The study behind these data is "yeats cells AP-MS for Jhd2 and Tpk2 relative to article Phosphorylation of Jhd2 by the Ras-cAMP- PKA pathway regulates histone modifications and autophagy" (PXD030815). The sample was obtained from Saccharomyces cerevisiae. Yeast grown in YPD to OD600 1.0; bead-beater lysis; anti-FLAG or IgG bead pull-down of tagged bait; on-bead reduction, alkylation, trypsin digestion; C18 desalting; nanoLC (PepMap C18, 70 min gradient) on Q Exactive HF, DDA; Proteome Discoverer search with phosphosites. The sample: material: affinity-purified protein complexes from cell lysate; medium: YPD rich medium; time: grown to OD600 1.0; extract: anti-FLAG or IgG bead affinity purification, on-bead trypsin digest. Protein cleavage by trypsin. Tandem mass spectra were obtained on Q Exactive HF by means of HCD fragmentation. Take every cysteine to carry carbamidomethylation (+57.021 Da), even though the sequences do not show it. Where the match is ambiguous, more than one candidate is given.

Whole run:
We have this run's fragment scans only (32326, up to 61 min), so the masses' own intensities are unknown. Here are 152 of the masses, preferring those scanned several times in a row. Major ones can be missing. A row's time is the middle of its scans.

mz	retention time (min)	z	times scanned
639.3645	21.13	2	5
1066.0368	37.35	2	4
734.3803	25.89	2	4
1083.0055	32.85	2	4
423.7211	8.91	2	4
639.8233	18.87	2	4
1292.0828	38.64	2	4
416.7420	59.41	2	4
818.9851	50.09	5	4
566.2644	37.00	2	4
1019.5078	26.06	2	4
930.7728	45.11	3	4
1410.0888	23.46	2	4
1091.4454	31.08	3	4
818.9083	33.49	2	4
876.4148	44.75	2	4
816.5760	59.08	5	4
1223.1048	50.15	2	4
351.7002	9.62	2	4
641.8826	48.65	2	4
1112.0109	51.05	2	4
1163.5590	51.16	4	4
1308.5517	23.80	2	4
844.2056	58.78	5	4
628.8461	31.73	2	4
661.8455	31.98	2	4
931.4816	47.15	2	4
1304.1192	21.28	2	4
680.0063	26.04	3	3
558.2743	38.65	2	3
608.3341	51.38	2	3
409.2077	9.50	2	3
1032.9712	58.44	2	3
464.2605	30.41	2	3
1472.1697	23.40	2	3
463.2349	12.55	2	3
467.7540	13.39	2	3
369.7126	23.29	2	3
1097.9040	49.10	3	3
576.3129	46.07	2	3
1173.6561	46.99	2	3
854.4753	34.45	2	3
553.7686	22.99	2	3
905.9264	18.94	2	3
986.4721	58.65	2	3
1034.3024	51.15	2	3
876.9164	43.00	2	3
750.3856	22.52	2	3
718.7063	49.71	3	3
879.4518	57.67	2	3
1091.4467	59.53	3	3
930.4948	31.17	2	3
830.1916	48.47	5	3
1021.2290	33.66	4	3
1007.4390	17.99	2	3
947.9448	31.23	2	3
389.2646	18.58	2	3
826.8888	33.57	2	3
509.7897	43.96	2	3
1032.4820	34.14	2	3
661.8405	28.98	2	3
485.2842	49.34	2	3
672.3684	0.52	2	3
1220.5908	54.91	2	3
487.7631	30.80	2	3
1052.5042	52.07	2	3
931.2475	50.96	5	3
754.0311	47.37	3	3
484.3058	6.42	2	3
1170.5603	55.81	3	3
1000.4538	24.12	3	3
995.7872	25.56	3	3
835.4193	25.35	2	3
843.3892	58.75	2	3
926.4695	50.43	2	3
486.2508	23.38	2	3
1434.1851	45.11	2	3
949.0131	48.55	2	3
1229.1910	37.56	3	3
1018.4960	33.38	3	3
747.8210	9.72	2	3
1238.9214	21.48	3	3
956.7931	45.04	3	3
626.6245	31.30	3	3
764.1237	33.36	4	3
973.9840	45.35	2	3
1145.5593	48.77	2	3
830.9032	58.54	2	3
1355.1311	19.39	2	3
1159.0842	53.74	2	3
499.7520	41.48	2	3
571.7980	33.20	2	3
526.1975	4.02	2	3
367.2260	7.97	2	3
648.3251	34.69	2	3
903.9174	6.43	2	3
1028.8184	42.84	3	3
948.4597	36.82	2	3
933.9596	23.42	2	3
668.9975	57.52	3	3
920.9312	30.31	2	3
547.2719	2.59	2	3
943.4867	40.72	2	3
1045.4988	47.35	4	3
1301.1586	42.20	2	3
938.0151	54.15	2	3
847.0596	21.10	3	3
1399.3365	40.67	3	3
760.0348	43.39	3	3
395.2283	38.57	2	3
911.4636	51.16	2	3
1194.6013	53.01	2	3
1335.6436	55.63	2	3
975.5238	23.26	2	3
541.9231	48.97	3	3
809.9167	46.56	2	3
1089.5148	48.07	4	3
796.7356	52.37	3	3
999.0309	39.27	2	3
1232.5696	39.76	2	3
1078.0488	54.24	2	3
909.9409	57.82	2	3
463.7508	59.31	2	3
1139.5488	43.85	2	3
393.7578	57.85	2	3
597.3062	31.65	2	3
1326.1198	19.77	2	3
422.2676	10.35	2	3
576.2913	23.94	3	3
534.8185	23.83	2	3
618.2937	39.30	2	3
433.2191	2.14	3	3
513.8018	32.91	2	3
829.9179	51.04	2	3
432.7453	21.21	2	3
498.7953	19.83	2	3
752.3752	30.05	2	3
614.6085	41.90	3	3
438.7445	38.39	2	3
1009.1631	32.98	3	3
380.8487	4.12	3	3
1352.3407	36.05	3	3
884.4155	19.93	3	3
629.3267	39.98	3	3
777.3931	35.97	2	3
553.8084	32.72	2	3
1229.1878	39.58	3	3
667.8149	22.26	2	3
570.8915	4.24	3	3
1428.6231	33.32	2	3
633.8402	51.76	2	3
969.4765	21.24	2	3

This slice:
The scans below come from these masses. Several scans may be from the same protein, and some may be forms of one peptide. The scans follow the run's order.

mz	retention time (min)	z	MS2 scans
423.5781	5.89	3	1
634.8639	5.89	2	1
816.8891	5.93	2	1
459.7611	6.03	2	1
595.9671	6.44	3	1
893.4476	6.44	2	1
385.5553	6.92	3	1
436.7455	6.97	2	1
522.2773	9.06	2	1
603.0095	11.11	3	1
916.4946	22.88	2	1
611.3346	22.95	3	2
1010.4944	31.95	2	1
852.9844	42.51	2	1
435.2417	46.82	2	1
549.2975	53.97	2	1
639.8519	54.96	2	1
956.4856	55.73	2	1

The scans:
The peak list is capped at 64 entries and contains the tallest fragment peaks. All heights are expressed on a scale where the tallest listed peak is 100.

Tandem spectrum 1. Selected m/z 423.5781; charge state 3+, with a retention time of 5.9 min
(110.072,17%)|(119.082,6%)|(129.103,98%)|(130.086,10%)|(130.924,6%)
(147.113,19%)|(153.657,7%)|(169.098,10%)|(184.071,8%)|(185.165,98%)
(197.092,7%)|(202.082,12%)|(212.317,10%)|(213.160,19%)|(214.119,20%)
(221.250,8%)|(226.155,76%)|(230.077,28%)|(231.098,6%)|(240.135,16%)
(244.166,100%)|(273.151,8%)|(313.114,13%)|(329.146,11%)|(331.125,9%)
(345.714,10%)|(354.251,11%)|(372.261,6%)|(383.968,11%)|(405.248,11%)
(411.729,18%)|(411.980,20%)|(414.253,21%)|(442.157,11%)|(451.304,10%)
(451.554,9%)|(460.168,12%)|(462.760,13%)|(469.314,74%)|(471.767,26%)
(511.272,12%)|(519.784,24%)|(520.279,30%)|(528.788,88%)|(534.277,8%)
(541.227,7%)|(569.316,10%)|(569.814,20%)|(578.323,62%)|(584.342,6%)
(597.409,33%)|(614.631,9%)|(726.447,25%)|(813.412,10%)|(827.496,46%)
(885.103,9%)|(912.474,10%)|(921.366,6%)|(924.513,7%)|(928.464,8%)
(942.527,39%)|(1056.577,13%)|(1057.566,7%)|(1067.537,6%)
Hits:
- IVNDTEKPKPK [high]
From: Heat shock protein 42 (HSP42, Q12329)
Fragment matches: y1-H2O+ 129.10, y1-NH3+ 130.09, y1+ 147.11, a2+ 185.17, int ND-CO 202.08, b2+ 213.16, int VN 214.12, y2-H2O+ 226.16, int ND 230.08, int TE 231.10, y2+ 244.17, int NDT-H2O 313.11, int VND 329.15, int NDT 331.13, y3-H2O+ 354.25, y3+ 372.26, y7-H2O++ 405.25, y7++ 414.25, y4-H2O+ 451.30, int NDTE 460.17, y8-H2O++ 462.76, y4+ 469.31, y8++ 471.77, y9-H2O++ 519.78, y9-NH3++ 520.28, y9++ 528.79, y10-H2O++ 569.32, y10-NH3++ 569.81, y10++ 578.32, y5+ 597.41, y6+ 726.45, y7+ 827.50, y8-H2O+ 924.51, y8+ 942.53, y9+ 1056.58

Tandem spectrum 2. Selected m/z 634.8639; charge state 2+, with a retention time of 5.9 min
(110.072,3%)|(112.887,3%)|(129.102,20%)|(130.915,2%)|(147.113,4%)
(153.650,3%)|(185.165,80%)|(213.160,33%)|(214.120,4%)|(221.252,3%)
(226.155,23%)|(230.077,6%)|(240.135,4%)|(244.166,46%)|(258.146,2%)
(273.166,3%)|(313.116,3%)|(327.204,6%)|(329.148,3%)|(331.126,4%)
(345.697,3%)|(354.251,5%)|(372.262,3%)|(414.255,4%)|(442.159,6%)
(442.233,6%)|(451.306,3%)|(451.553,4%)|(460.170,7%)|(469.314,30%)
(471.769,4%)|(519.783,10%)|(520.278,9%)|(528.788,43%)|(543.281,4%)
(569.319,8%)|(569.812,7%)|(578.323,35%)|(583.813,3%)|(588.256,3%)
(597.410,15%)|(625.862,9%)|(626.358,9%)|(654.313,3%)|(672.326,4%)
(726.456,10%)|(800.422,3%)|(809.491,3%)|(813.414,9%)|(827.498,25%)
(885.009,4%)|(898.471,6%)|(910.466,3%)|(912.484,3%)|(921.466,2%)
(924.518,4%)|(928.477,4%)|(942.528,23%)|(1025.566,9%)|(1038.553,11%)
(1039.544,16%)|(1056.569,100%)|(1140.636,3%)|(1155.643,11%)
The same neutral mass as scan 1, in a different charge state and at about the same time. Shared peaks include that scan's y6+, y7+, y7++, y8+, y8++, y9+, y9++ and y10++.
Hits:
- IVNDTEKPKPK [high]
From: Heat shock protein 42 (HSP42, Q12329)
Fragment matches: y1-H2O+ 129.10, y1+ 147.11, a2+ 185.17, b2+ 213.16, int VN 214.12, y2-H2O+ 226.16, int ND 230.08, int EK-H2O 240.14, y2+ 244.17, int EK 258.15, int NDT-H2O 313.12, b3+ 327.20, int VND 329.15, int NDT 331.13, y3-H2O+ 354.25, y3+ 372.26, y7++ 414.26, b4+ 442.23, y4-H2O+ 451.31, int NDTE 460.17, y4+ 469.31, y8++ 471.77, y9-H2O++ 519.78, y9-NH3++ 520.28, y9++ 528.79, b5+ 543.28, y10-H2O++ 569.32, y10-NH3++ 569.81, y10++ 578.32, y5+ 597.41, precursor-H2O++ 625.86, precursor-NH3++ 626.36, b6-H2O+ 654.31, b6+ 672.33, y6+ 726.46, b7+ 800.42, y7-H2O+ 809.49, y7+ 827.50, y8-H2O+ 924.52, y8+ 942.53, b9+ 1025.57, y9-H2O+ 1038.55, y9-NH3+ 1039.54, y9+ 1056.57, y10+ 1155.64

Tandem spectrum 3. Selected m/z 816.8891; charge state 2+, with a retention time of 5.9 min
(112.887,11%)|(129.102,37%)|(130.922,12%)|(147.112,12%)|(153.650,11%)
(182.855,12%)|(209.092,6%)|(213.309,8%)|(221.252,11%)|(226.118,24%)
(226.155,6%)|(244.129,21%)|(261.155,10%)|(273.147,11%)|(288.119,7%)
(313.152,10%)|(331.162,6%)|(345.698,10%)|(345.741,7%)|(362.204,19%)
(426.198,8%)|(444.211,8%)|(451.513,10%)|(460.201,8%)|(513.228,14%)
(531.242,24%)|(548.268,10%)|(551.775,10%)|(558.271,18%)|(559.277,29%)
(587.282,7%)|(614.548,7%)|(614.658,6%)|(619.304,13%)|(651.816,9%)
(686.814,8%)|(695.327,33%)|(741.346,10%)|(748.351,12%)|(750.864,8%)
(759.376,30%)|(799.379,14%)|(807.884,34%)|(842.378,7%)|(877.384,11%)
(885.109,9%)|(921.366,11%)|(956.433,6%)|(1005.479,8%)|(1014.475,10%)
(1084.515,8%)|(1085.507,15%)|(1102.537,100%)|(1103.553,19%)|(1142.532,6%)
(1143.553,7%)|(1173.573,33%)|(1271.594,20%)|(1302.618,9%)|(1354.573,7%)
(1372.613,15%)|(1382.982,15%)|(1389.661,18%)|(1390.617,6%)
Hits:
- DKSEAPKEEAGETNK [high]
From: Heat shock protein 42 (HSP42, Q12329)
Fragment matches: y1-H2O+ 129.10, y1+ 147.11, b2-H2O+ 226.12, int PK 226.16, b2+ 244.13, y2+ 261.16, int SEA 288.12, b3-H2O+ 313.15, b3+ 331.16, y3+ 362.20, b4+ 460.20, b5-H2O+ 513.23, b5+ 531.24, y5+ 548.27, y10++ 551.78, y11++ 587.28, y6+ 619.30, y12++ 651.82, b13++ 686.81, y13++ 695.33, y7+ 748.35, y14-NH3++ 750.86, y14++ 759.38, precursor-H2O++ 807.88, y8+ 877.38, y9+ 1005.48, b9+ 1014.48, y10-H2O+ 1084.52, b10+ 1085.51, y10+ 1102.54, b11+ 1142.53, y11+ 1173.57, b12+ 1271.59, y12+ 1302.62, b13+ 1372.61, y13+ 1389.66

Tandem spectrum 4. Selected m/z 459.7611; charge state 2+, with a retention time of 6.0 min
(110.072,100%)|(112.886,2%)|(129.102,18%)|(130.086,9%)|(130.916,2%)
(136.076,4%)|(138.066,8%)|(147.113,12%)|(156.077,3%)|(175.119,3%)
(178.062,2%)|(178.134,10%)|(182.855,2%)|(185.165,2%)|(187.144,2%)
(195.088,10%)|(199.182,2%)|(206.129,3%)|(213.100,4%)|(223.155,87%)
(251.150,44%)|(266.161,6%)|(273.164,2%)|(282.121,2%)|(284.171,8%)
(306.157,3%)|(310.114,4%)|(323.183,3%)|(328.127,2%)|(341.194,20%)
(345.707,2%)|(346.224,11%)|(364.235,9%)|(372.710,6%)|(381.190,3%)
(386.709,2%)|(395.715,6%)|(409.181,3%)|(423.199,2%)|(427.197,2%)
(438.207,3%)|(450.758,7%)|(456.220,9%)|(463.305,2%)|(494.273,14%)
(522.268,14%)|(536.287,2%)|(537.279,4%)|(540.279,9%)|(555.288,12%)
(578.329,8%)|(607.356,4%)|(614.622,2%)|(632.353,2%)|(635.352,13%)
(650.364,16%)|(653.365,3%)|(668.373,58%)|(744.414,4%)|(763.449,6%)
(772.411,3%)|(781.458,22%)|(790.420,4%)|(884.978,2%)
Hits:
- HIIVDGHK [high]
From: Glyceraldehyde-3-phosphate dehydrogenase 2 (TDH2, P00358)
Fragment matches: immonium H 110.07, y1-H2O+ 129.10, y1-NH3+ 130.09, y1+ 147.11, int GH 195.09, a2+ 223.16, b2+ 251.15, y2-H2O+ 266.16, y2+ 284.17, int DGH 310.11, y3-H2O+ 323.18, y3+ 341.19, b3-H2O+ 346.22, b3+ 364.24, b7++ 386.71, int VDGH 409.18, y4-H2O+ 438.21, precursor-H2O++ 450.76, y4+ 456.22, b4+ 463.31, y5-H2O+ 537.28, y5+ 555.29, b5+ 578.33, a6+ 607.36, b6+ 635.35, y6-H2O+ 650.36, y6+ 668.37, a7+ 744.41, y7-H2O+ 763.45, b7+ 772.41, y7+ 781.46

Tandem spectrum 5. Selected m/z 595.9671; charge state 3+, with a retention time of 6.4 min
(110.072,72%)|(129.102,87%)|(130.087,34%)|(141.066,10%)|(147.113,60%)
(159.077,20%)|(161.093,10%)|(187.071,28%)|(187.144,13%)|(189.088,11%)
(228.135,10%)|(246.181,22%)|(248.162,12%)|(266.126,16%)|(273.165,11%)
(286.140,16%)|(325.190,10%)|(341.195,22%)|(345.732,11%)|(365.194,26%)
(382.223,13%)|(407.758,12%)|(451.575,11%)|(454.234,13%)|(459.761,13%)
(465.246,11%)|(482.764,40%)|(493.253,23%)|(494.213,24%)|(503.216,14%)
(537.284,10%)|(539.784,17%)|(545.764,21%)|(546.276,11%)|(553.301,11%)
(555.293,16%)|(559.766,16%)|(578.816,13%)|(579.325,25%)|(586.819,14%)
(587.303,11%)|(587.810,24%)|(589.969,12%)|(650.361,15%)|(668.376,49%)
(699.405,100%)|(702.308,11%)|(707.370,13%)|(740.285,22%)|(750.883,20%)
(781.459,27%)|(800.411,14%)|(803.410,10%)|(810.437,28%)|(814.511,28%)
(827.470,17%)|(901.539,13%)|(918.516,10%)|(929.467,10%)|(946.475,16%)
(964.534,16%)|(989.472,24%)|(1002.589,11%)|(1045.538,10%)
Compared with scan 4, this peptide measures about 867.37 Da heavier. The peaks in common include that scan's y1+, y3+, y5+, y6+ and y7+.
Hits:
- GEVSHDDKHIIVDGHK [high]
From: Glyceraldehyde-3-phosphate dehydrogenase 2 (TDH2, P00358)
Fragment matches: immonium H 110.07, y1-H2O+ 129.10, y1-NH3+ 130.09, y1+ 147.11, a2+ 159.08, b2+ 187.07, b3+ 286.14, y3+ 341.20, y7-H2O++ 382.22, y8++ 459.76, b9-H2O++ 494.21, y5-H2O+ 537.28, y5+ 555.29, b10++ 559.77, precursor-H2O+++ 589.97, y6-H2O+ 650.36, y6+ 668.38, y12++ 707.37, b7+ 740.29, y13++ 750.88, y7+ 781.46, y14++ 800.41, y8+ 918.52

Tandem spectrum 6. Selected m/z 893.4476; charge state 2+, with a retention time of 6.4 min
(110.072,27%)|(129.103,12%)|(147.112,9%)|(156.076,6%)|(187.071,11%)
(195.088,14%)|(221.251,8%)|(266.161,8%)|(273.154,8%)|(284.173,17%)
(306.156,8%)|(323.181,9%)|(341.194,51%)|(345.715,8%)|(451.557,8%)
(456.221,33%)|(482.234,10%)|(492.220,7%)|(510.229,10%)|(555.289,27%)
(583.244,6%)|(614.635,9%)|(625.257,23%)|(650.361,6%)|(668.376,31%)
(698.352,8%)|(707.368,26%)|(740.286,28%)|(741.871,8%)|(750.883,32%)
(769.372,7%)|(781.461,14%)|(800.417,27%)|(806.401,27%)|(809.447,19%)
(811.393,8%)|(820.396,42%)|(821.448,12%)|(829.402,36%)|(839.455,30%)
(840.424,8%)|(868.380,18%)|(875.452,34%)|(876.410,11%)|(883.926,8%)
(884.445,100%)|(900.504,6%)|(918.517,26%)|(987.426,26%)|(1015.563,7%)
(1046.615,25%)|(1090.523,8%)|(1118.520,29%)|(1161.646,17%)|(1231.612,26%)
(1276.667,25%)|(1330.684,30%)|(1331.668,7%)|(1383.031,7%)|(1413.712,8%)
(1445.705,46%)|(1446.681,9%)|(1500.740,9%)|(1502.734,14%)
The same neutral mass as scan 5, at another charge and at about the same time. The peaks in common include that scan's y3+, y5+, y6+, y7+, y8+, y12++, y13++ and y14++.
Hits:
- GEVSHDDKHIIVDGHK [high]
From: Glyceraldehyde-3-phosphate dehydrogenase 2 (TDH2, P00358)
Fragment matches: immonium H 110.07, y1-H2O+ 129.10, y1+ 147.11, b2+ 187.07, int GH 195.09, y2-H2O+ 266.16, y2+ 284.17, y3-H2O+ 323.18, y3+ 341.19, y4+ 456.22, a5+ 482.23, b5-H2O+ 492.22, b5+ 510.23, y5+ 555.29, b6+ 625.26, y6-H2O+ 650.36, y6+ 668.38, y12++ 707.37, b7+ 740.29, y13-H2O++ 741.87, y13++ 750.88, y7+ 781.46, y14++ 800.42, b15-H2O++ 811.39, b15++ 820.40, b8+ 868.38, precursor-H2O++ 884.45, y8-H2O+ 900.50, y8+ 918.52, b9-H2O+ 987.43, y9+ 1046.62, a10+ 1090.52, b10+ 1118.52, y10+ 1161.65, b11+ 1231.61, y11+ 1276.67, b12+ 1330.68, y12+ 1413.71, b13+ 1445.71, b14+ 1502.73

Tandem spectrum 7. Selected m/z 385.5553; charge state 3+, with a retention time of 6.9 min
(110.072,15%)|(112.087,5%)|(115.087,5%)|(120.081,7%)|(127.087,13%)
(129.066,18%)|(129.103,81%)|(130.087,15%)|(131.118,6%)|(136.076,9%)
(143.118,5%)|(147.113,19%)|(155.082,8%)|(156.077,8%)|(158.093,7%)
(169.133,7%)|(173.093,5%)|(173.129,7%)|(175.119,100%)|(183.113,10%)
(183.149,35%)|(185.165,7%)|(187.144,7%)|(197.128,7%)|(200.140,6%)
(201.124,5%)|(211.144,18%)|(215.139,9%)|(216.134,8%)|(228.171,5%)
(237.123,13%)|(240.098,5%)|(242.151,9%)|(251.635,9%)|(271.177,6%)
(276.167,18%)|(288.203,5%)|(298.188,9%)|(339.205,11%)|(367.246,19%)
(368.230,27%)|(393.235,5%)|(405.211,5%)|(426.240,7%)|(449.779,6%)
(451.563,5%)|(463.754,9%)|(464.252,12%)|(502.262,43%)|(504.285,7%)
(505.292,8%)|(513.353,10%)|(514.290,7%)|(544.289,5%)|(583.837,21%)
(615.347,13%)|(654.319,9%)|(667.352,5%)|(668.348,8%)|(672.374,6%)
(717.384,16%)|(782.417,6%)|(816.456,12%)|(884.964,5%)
Hits:
- PLQVSKPETR [high]
From: Heat shock protein 42 (HSP42, Q12329)
Fragment matches: immonium R-NH3 112.09, y1-NH3+ 158.09, y1+ 175.12, a2+ 183.15, b2+ 211.14, y4++ 251.64, y2+ 276.17, b3+ 339.21, y3+ 405.21, y8-H2O++ 463.75, y8-NH3++ 464.25, y4+ 502.26, y6+ 717.38, y7+ 816.46

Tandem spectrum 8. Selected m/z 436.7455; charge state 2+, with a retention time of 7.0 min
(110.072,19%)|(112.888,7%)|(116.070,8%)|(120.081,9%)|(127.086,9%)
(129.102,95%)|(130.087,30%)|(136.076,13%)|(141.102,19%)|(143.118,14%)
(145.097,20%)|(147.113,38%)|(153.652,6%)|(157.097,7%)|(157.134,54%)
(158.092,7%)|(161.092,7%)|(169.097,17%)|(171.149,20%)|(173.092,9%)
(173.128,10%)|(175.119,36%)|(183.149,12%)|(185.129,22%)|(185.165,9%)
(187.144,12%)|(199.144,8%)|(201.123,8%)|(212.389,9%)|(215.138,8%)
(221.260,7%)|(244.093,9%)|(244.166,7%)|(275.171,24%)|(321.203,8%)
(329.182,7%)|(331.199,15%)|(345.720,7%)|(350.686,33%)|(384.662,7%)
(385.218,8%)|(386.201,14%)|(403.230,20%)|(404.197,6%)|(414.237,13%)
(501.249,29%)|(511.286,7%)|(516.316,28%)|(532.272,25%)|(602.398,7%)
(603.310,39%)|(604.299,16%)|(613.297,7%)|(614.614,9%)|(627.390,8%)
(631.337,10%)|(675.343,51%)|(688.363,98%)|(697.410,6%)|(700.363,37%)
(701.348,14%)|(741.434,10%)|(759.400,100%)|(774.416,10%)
Hits:
- IAGDIQGAK [high]
From: Coatomer subunit beta' (SEC27, P41811)
Fragment matches: y1-H2O+ 129.10, y1-NH3+ 130.09, y1+ 147.11, a2+ 157.13, b2+ 185.13, y2-NH3+ 201.12, int AGD 244.09, y3+ 275.17, y4-H2O+ 385.22, y4-NH3+ 386.20, y4+ 403.23, y5+ 516.32, y6+ 631.34, y7+ 688.36, y8+ 759.40

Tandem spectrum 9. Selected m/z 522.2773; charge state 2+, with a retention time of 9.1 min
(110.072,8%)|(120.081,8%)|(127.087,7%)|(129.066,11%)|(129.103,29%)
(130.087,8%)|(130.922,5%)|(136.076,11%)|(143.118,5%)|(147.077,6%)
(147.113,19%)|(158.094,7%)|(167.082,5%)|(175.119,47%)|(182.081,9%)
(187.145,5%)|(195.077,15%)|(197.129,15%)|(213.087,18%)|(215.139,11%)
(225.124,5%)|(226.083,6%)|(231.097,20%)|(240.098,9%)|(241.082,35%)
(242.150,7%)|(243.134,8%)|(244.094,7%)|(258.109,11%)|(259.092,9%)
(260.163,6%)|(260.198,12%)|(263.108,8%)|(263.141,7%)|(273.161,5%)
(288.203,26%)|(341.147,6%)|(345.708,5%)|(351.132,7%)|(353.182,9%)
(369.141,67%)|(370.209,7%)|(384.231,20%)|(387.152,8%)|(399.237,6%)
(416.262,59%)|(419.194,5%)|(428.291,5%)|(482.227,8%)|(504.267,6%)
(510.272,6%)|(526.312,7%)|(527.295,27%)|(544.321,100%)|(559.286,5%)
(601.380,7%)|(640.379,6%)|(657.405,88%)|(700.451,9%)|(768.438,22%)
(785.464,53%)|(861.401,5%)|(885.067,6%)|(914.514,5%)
Hits:
- EEQLQQIR [high]
From: Keratin, type I cytoskeletal 10 (KRT10, P13645, Homo sapiens) (or a close relative), a common contaminant
Fragment matches: y1-NH3+ 158.09, y1+ 175.12, a2+ 231.10, int EQ-H2O 240.10, b2-H2O+ 241.08, int QL 242.15, int EQ 258.11, b2+ 259.09, y2+ 288.20, b3-H2O+ 369.14, int QLQ 370.21, b3+ 387.15, y3-NH3+ 399.24, y3+ 416.26, b4-H2O+ 482.23, y4-H2O+ 526.31, y4-NH3+ 527.30, y4+ 544.32, y5-NH3+ 640.38, y5+ 657.41, y6-NH3+ 768.44, y6+ 785.46, y7+ 914.51

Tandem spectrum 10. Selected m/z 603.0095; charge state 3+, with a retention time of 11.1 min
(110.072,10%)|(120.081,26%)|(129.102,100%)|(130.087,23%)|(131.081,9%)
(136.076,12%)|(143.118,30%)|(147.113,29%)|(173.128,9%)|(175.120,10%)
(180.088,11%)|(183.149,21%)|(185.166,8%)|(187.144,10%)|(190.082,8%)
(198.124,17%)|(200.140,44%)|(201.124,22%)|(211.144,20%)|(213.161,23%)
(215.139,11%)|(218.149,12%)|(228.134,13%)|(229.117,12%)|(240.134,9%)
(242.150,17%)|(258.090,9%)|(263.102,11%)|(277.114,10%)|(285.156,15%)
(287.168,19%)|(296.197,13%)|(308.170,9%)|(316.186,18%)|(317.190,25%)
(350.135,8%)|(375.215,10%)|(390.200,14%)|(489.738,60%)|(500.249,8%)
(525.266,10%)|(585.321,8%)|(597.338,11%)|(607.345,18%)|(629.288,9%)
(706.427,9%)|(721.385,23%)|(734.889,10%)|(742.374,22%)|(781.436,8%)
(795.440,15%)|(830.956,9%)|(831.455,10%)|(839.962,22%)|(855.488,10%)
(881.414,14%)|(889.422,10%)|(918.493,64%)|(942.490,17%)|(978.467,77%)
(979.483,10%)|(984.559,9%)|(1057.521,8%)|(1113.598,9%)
Hits:
- KPLNQLEESSRPPLAK [fairly high]
From: Heat shock protein 42 (HSP42, Q12329)
Fragment matches: y1-H2O+ 129.10, y1-NH3+ 130.09, y1+ 147.11, y2-H2O+ 200.14, y2-NH3+ 201.12, y2+ 218.15, precursor-NH3+++ 597.34, y13++ 734.89, b14++ 795.44, b15++ 830.96, y15-NH3++ 831.46, y15++ 839.96, y8+ 855.49, y9+ 984.56, y10+ 1113.60

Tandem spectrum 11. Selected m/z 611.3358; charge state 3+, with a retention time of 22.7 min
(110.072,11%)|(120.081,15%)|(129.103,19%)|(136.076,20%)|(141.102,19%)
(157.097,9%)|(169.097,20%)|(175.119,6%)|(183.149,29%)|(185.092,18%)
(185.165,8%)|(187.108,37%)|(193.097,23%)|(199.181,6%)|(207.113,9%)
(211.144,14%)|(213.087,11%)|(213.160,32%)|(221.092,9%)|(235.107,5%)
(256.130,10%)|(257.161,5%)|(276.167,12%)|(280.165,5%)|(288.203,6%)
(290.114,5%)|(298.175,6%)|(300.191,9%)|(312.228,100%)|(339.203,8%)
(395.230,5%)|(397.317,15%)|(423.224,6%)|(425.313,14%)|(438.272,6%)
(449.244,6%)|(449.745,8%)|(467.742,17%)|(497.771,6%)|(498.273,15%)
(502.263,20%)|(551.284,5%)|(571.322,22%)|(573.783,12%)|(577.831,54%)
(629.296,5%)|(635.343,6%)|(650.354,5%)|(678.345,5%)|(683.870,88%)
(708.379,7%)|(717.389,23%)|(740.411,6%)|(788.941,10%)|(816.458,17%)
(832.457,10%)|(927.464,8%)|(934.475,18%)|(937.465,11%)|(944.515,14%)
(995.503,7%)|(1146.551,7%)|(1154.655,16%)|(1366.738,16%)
Relative to scan 7, this peptide measures about 677.34 Da heavier. Recurring here: that scan's y1+, y2+, y4+, y6+ and y7+.
Hits:
- APSPIPDPLQVSKPETR [high]
From: Heat shock protein 42 (HSP42, Q12329)
Fragment matches: a2+ 141.10, b2+ 169.10, y1+ 175.12, b3+ 256.13, y2+ 276.17, int SPI-H2O 280.17, int SPI 298.18, int PLQ 339.20, int PSPI 395.23, int PIPD 423.22, int PLQV 438.27, y4+ 502.26, int PDPLQ 551.28, y10++ 577.83, y11++ 635.34, a7+ 650.35, b7+ 678.35, y12++ 683.87, y6+ 717.39, y13++ 740.41, y14++ 788.94, y7+ 816.46, y15++ 832.46, y8+ 944.52, y10+ 1154.66, y12+ 1366.74

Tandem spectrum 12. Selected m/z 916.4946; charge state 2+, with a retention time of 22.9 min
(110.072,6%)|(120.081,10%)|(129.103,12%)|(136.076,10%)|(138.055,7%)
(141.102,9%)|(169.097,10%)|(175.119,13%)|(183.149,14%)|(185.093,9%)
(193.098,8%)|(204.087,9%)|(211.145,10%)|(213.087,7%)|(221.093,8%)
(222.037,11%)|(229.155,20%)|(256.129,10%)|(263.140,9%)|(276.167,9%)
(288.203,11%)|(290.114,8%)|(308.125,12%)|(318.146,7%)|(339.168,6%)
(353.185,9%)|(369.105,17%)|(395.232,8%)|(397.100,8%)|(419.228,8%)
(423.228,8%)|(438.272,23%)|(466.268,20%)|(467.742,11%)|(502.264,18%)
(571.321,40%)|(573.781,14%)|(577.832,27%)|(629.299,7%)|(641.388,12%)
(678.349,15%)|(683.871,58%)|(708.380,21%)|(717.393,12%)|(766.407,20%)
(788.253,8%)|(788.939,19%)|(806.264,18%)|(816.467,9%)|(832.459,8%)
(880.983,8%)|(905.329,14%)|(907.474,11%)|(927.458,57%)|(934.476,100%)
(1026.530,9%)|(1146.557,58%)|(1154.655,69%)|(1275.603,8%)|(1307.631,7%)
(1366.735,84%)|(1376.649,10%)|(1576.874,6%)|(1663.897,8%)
Same neutral mass as scan 11, at another charge and at about the same time. The peaks in common include that scan's y6+, y7+, y10+, y10++, y12+, y12++, y14++ and y15++.
Hits:
- APSPIPDPLQVSKPETR [fairly high]
From: Heat shock protein 42 (HSP42, Q12329)
Fragment matches: a2+ 141.10, b2+ 169.10, y1+ 175.12, b3+ 256.13, y2+ 276.17, b4+ 353.19, int PSPI 395.23, int PIPD 423.23, a5+ 438.27, b5+ 466.27, y4+ 502.26, y10++ 577.83, b7+ 678.35, y12++ 683.87, y6+ 717.39, y14++ 788.94, y7+ 816.47, y15++ 832.46, y16++ 880.98, y10+ 1154.66, y12+ 1366.74, y14+ 1576.87, y15+ 1663.90

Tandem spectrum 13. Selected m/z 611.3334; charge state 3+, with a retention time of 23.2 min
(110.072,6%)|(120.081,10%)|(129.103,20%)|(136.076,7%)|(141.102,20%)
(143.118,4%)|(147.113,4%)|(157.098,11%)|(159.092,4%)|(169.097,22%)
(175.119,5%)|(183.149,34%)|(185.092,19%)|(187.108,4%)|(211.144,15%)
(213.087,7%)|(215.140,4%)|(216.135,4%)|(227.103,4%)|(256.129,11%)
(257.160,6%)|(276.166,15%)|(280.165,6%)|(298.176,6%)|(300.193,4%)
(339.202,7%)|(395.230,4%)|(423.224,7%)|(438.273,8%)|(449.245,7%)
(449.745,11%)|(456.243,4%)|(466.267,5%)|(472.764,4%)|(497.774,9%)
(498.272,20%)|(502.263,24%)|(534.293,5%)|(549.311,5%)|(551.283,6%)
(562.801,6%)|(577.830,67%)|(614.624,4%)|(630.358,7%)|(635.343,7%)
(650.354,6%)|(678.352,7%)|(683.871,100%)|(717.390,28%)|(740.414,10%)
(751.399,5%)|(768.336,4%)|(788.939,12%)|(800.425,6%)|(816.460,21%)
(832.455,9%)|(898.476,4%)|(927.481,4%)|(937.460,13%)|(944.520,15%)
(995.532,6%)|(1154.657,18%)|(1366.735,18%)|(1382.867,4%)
The same neutral mass as scan 12, in a different charge state and at about the same time. Recurring here: that scan's y6+, y7+, y10+, y10++, y12+, y12++, y14++ and y15++.
Hits:
- APSPIPDPLQVSKPETR [high]
From: Heat shock protein 42 (HSP42, Q12329)
Fragment matches: a2+ 141.10, int PS-CO 157.10, b2+ 169.10, y1+ 175.12, int PI-CO 183.15, int PS 185.09, int VS 187.11, int PI 211.14, int PD 213.09, int SK 216.14, int PE 227.10, b3+ 256.13, y2+ 276.17, int SPI-H2O 280.17, int SPI 298.18, int PLQ 339.20, int PSPI 395.23, int PIPD 423.22, a5+ 438.27, int KPET 456.24, b5+ 466.27, y8++ 472.76, y4+ 502.26, int PDPLQ 551.28, y10++ 577.83, y5+ 630.36, y11++ 635.34, a7+ 650.35, b7+ 678.35, y12++ 683.87, y6+ 717.39, y13++ 740.41, y14++ 788.94, y7+ 816.46, y15++ 832.46, y8+ 944.52, y10+ 1154.66, y12+ 1366.74

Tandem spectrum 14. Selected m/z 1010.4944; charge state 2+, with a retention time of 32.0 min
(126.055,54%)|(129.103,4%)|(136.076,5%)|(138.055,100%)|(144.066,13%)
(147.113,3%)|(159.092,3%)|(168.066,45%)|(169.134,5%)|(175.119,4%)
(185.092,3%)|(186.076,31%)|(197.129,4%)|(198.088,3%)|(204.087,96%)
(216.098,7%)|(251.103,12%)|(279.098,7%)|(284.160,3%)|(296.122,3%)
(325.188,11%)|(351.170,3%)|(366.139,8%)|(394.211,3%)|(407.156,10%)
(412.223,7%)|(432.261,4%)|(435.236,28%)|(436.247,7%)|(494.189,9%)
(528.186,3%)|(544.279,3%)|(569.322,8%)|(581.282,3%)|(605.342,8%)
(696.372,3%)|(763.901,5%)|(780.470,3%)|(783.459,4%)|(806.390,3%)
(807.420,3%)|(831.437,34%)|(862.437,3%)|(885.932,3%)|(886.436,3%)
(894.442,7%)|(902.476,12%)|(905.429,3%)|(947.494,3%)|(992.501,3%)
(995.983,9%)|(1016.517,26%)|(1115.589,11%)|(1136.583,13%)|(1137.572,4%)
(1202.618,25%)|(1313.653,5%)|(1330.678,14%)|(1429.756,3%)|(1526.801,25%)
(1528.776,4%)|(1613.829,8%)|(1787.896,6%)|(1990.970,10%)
Hits:
- DYQSPVQSVNAPEGLPYR [high]
From: Actin-related protein 2/3 complex subunit 1 (ARC40, P38328)
Fragment matches: immonium Y 136.08, y1+ 175.12, a2+ 251.10, b2+ 279.10, int SPV 284.16, int PVQ 325.19, b3+ 407.16, int QSPV 412.22, y3+ 435.24, b4+ 494.19, y5+ 605.34, y14++ 763.90, y15++ 807.42, y7+ 831.44, y16-H2O++ 862.44, y8+ 902.48, y9+ 1016.52, y10+ 1115.59, y11+ 1202.62, y12-NH3+ 1313.65, y12+ 1330.68, y13+ 1429.76, y14+ 1526.80, y15+ 1613.83

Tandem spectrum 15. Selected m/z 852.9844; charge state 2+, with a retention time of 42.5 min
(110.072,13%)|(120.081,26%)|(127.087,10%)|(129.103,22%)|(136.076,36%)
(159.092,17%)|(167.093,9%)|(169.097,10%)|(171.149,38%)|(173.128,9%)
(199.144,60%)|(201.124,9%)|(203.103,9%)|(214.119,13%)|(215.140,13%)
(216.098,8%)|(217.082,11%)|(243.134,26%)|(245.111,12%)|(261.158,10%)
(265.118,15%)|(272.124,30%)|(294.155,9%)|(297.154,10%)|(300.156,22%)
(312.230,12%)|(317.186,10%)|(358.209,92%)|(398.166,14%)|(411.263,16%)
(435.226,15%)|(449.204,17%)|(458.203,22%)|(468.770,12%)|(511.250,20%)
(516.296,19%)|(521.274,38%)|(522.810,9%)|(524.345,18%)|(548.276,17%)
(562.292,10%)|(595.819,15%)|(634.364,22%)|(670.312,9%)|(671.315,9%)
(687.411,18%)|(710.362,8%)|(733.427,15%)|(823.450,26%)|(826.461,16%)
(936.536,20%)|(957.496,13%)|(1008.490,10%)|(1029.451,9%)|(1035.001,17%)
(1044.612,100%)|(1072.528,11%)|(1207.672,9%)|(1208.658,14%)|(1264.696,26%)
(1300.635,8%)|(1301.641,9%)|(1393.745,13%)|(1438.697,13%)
Hits:
- VVIEGYPTIVLYPGGK [high]
From: Protein disulfide-isomerase (PDI1, P17967)
Fragment matches: y1-H2O+ 129.10, immonium Y 136.08, a2+ 171.15, b2+ 199.14, int TI 215.14, int IE 243.13, y3+ 261.16, int IEG 300.16, b3+ 312.23, y4+ 358.21, int PTIV 411.26, y5+ 521.27, y10++ 522.81, int PTIVL 524.35, y6+ 634.36, int PTIVLY 687.41, y7+ 733.43, y10+ 1044.61, y11+ 1207.67, y12+ 1264.70, y13+ 1393.75

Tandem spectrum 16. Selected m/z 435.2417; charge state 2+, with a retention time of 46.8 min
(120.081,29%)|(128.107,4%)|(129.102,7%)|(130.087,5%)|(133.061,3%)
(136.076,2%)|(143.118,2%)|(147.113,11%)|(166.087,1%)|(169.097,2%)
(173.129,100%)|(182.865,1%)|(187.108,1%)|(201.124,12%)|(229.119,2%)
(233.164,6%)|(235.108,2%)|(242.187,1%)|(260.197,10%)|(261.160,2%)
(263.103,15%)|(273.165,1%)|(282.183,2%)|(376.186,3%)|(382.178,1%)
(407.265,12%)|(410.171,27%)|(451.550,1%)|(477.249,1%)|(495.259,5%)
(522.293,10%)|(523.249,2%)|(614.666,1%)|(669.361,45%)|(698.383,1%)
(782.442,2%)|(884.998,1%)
Hits:
- SLFDFIK [high]
From: Protein disulfide-isomerase (PDI1, P17967)
Fragment matches: immonium F 120.08, y1-H2O+ 129.10, y1-NH3+ 130.09, y1+ 147.11, a2+ 173.13, b2+ 201.12, int LF-CO 233.16, int FD-CO 235.11, y2-H2O+ 242.19, y2+ 260.20, int LF 261.16, int FD 263.10, int LFD 376.19, y3+ 407.27, int FDF 410.17, y4+ 522.29, y5+ 669.36, y6+ 782.44

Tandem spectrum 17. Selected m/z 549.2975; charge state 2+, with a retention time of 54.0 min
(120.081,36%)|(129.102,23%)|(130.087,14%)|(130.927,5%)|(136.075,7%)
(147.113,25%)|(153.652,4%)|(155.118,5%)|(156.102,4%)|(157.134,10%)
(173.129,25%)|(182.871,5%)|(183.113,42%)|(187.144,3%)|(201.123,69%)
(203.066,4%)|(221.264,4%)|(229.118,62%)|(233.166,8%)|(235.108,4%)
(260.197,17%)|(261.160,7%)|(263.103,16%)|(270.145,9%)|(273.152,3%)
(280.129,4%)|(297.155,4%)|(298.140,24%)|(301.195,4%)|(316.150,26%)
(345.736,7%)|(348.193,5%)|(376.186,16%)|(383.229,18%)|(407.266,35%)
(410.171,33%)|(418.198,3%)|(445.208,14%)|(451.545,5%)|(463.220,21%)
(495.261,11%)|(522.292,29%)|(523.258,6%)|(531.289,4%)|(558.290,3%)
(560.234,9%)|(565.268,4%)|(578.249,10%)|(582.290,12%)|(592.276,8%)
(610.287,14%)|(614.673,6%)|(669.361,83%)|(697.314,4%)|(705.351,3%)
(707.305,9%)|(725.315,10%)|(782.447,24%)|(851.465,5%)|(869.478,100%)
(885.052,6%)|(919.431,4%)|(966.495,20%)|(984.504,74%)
Against scan 16, this peptide measures about 228.11 Da heavier. Recurring here: that scan's y1+, y2+, y3+, y4+, y5+ and y6+.
Hits:
- LDSLFDFIK [high]
From: Protein disulfide-isomerase (PDI1, P17967)
Fragment matches: immonium F 120.08, y1-H2O+ 129.10, y1-NH3+ 130.09, y1+ 147.11, a2+ 201.12, int DS 203.07, b2+ 229.12, int LF-CO 233.17, int FD-CO 235.11, y2+ 260.20, int LF 261.16, int FD 263.10, b3-H2O+ 298.14, b3+ 316.15, int SLF 348.19, int LFD 376.19, y3+ 407.27, int FDF 410.17, int DSLF 463.22, y4+ 522.29, int LFDF 523.26, b5-H2O+ 558.29, y5+ 669.36, y6+ 782.45, y7-H2O+ 851.47, y7+ 869.48, y8-H2O+ 966.50, y8+ 984.50

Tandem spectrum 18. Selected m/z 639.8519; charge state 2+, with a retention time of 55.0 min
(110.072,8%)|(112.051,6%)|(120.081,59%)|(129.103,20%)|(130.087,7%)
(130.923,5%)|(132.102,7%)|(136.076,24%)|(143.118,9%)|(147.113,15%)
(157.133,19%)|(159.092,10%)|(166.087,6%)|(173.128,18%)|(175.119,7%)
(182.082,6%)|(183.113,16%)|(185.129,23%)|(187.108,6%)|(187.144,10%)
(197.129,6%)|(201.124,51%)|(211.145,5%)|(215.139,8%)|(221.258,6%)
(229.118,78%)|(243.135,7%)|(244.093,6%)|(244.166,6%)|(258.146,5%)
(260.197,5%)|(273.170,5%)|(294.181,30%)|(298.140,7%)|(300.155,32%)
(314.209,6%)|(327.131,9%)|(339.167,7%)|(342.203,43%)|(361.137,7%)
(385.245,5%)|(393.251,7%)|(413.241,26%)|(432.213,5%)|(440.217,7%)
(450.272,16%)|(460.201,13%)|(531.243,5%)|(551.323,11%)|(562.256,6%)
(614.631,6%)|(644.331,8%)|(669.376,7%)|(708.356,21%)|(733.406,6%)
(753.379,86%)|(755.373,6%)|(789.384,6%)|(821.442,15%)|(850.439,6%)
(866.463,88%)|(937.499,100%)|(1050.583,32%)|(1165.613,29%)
Hits:
- IDIAIDSTGVFK [high]
From: Glyceraldehyde-3-phosphate dehydrogenase 2 (TDH2, P00358)
Fragment matches: immonium F 120.08, y1-H2O+ 129.10, y1-NH3+ 130.09, y1+ 147.11, int IA-CO 157.13, int IA 185.13, a2+ 201.12, b2+ 229.12, int TGV 258.15, y2+ 294.18, int DIA 300.16, a3+ 314.21, b3+ 342.20, int DSTG 361.14, a4+ 385.25, y3+ 393.25, b4+ 413.24, y4+ 450.27, y5+ 551.32, y7+ 753.38, y8+ 866.46, y9+ 937.50, y10+ 1050.58, y11+ 1165.61

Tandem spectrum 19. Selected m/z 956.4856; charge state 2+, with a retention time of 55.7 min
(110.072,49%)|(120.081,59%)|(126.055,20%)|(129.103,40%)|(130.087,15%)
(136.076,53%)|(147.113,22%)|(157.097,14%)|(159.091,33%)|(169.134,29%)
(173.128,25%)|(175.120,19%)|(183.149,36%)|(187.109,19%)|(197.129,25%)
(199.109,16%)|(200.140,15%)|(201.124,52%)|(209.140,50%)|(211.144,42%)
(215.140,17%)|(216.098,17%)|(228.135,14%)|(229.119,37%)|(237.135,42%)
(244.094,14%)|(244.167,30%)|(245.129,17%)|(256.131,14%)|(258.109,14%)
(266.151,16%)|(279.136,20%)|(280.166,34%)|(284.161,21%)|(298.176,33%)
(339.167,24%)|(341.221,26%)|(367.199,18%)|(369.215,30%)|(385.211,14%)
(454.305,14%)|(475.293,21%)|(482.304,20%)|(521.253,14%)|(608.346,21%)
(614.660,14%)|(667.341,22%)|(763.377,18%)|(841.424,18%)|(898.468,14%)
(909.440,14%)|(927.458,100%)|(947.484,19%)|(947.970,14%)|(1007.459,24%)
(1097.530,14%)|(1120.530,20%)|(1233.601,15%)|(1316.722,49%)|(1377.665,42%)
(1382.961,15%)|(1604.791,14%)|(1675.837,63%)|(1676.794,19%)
Hits:
- HVANLGSLIEDIESQMR [high]
From: F-actin-capping protein subunit beta (CAP2, P13517)
Fragment matches: immonium H 110.07, y1+ 175.12, a2+ 209.14, b2+ 237.14, y4+ 521.25, y6+ 763.38, precursor-H2O++ 947.48, precursor-NH3++ 947.97, y8+ 1007.46, y9+ 1120.53, y10+ 1233.60, y12+ 1377.67, y14+ 1604.79, y15+ 1675.84

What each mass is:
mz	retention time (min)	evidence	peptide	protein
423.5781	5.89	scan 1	IVNDTEKPKPK	HSP42
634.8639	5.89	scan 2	IVNDTEKPKPK	HSP42
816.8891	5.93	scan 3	DKSEAPKEEAGETNK	HSP42
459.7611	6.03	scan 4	HIIVDGHK	TDH2
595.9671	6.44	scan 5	GEVSHDDKHIIVDGHK	TDH2
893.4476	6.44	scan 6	GEVSHDDKHIIVDGHK	TDH2
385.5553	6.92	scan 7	PLQVSKPETR	HSP42
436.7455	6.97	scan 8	IAGDIQGAK	SEC27
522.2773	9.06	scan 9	EEQLQQIR	KRT10 of Homo sapiens (or a close relative), a contaminant
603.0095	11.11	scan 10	KPLNQLEESSRPPLAK	HSP42
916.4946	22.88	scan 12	APSPIPDPLQVSKPETR	HSP42
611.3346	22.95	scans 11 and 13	APSPIPDPLQVSKPETR	HSP42
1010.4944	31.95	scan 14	DYQSPVQSVNAPEGLPYR	ARC40
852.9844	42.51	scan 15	VVIEGYPTIVLYPGGK	PDI1
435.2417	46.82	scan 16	SLFDFIK	PDI1
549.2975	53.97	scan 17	LDSLFDFIK	PDI1
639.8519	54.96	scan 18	IDIAIDSTGVFK	TDH2
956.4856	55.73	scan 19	HVANLGSLIEDIESQMR	CAP2

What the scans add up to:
- Scans 1, 2, 3, 7, 10, 11, 12 and 13: 5 peptides of Heat shock protein 42 (HSP42, Q12329). These scans cover residues 180-194, 196-211, 221-237 and 340-350 of its 375 residues.
- Scans 4, 5, 6 and 18: 3 peptides of Glyceraldehyde-3-phosphate dehydrogenase 2 (TDH2, P00358). These scans cover residues 56-71 and 90-101 of its 332 residues.
- Scans 15, 16 and 17: 3 peptides of Protein disulfide-isomerase (PDI1, P17967). These scans cover residues 445-460 and 473-481 of its 522 residues.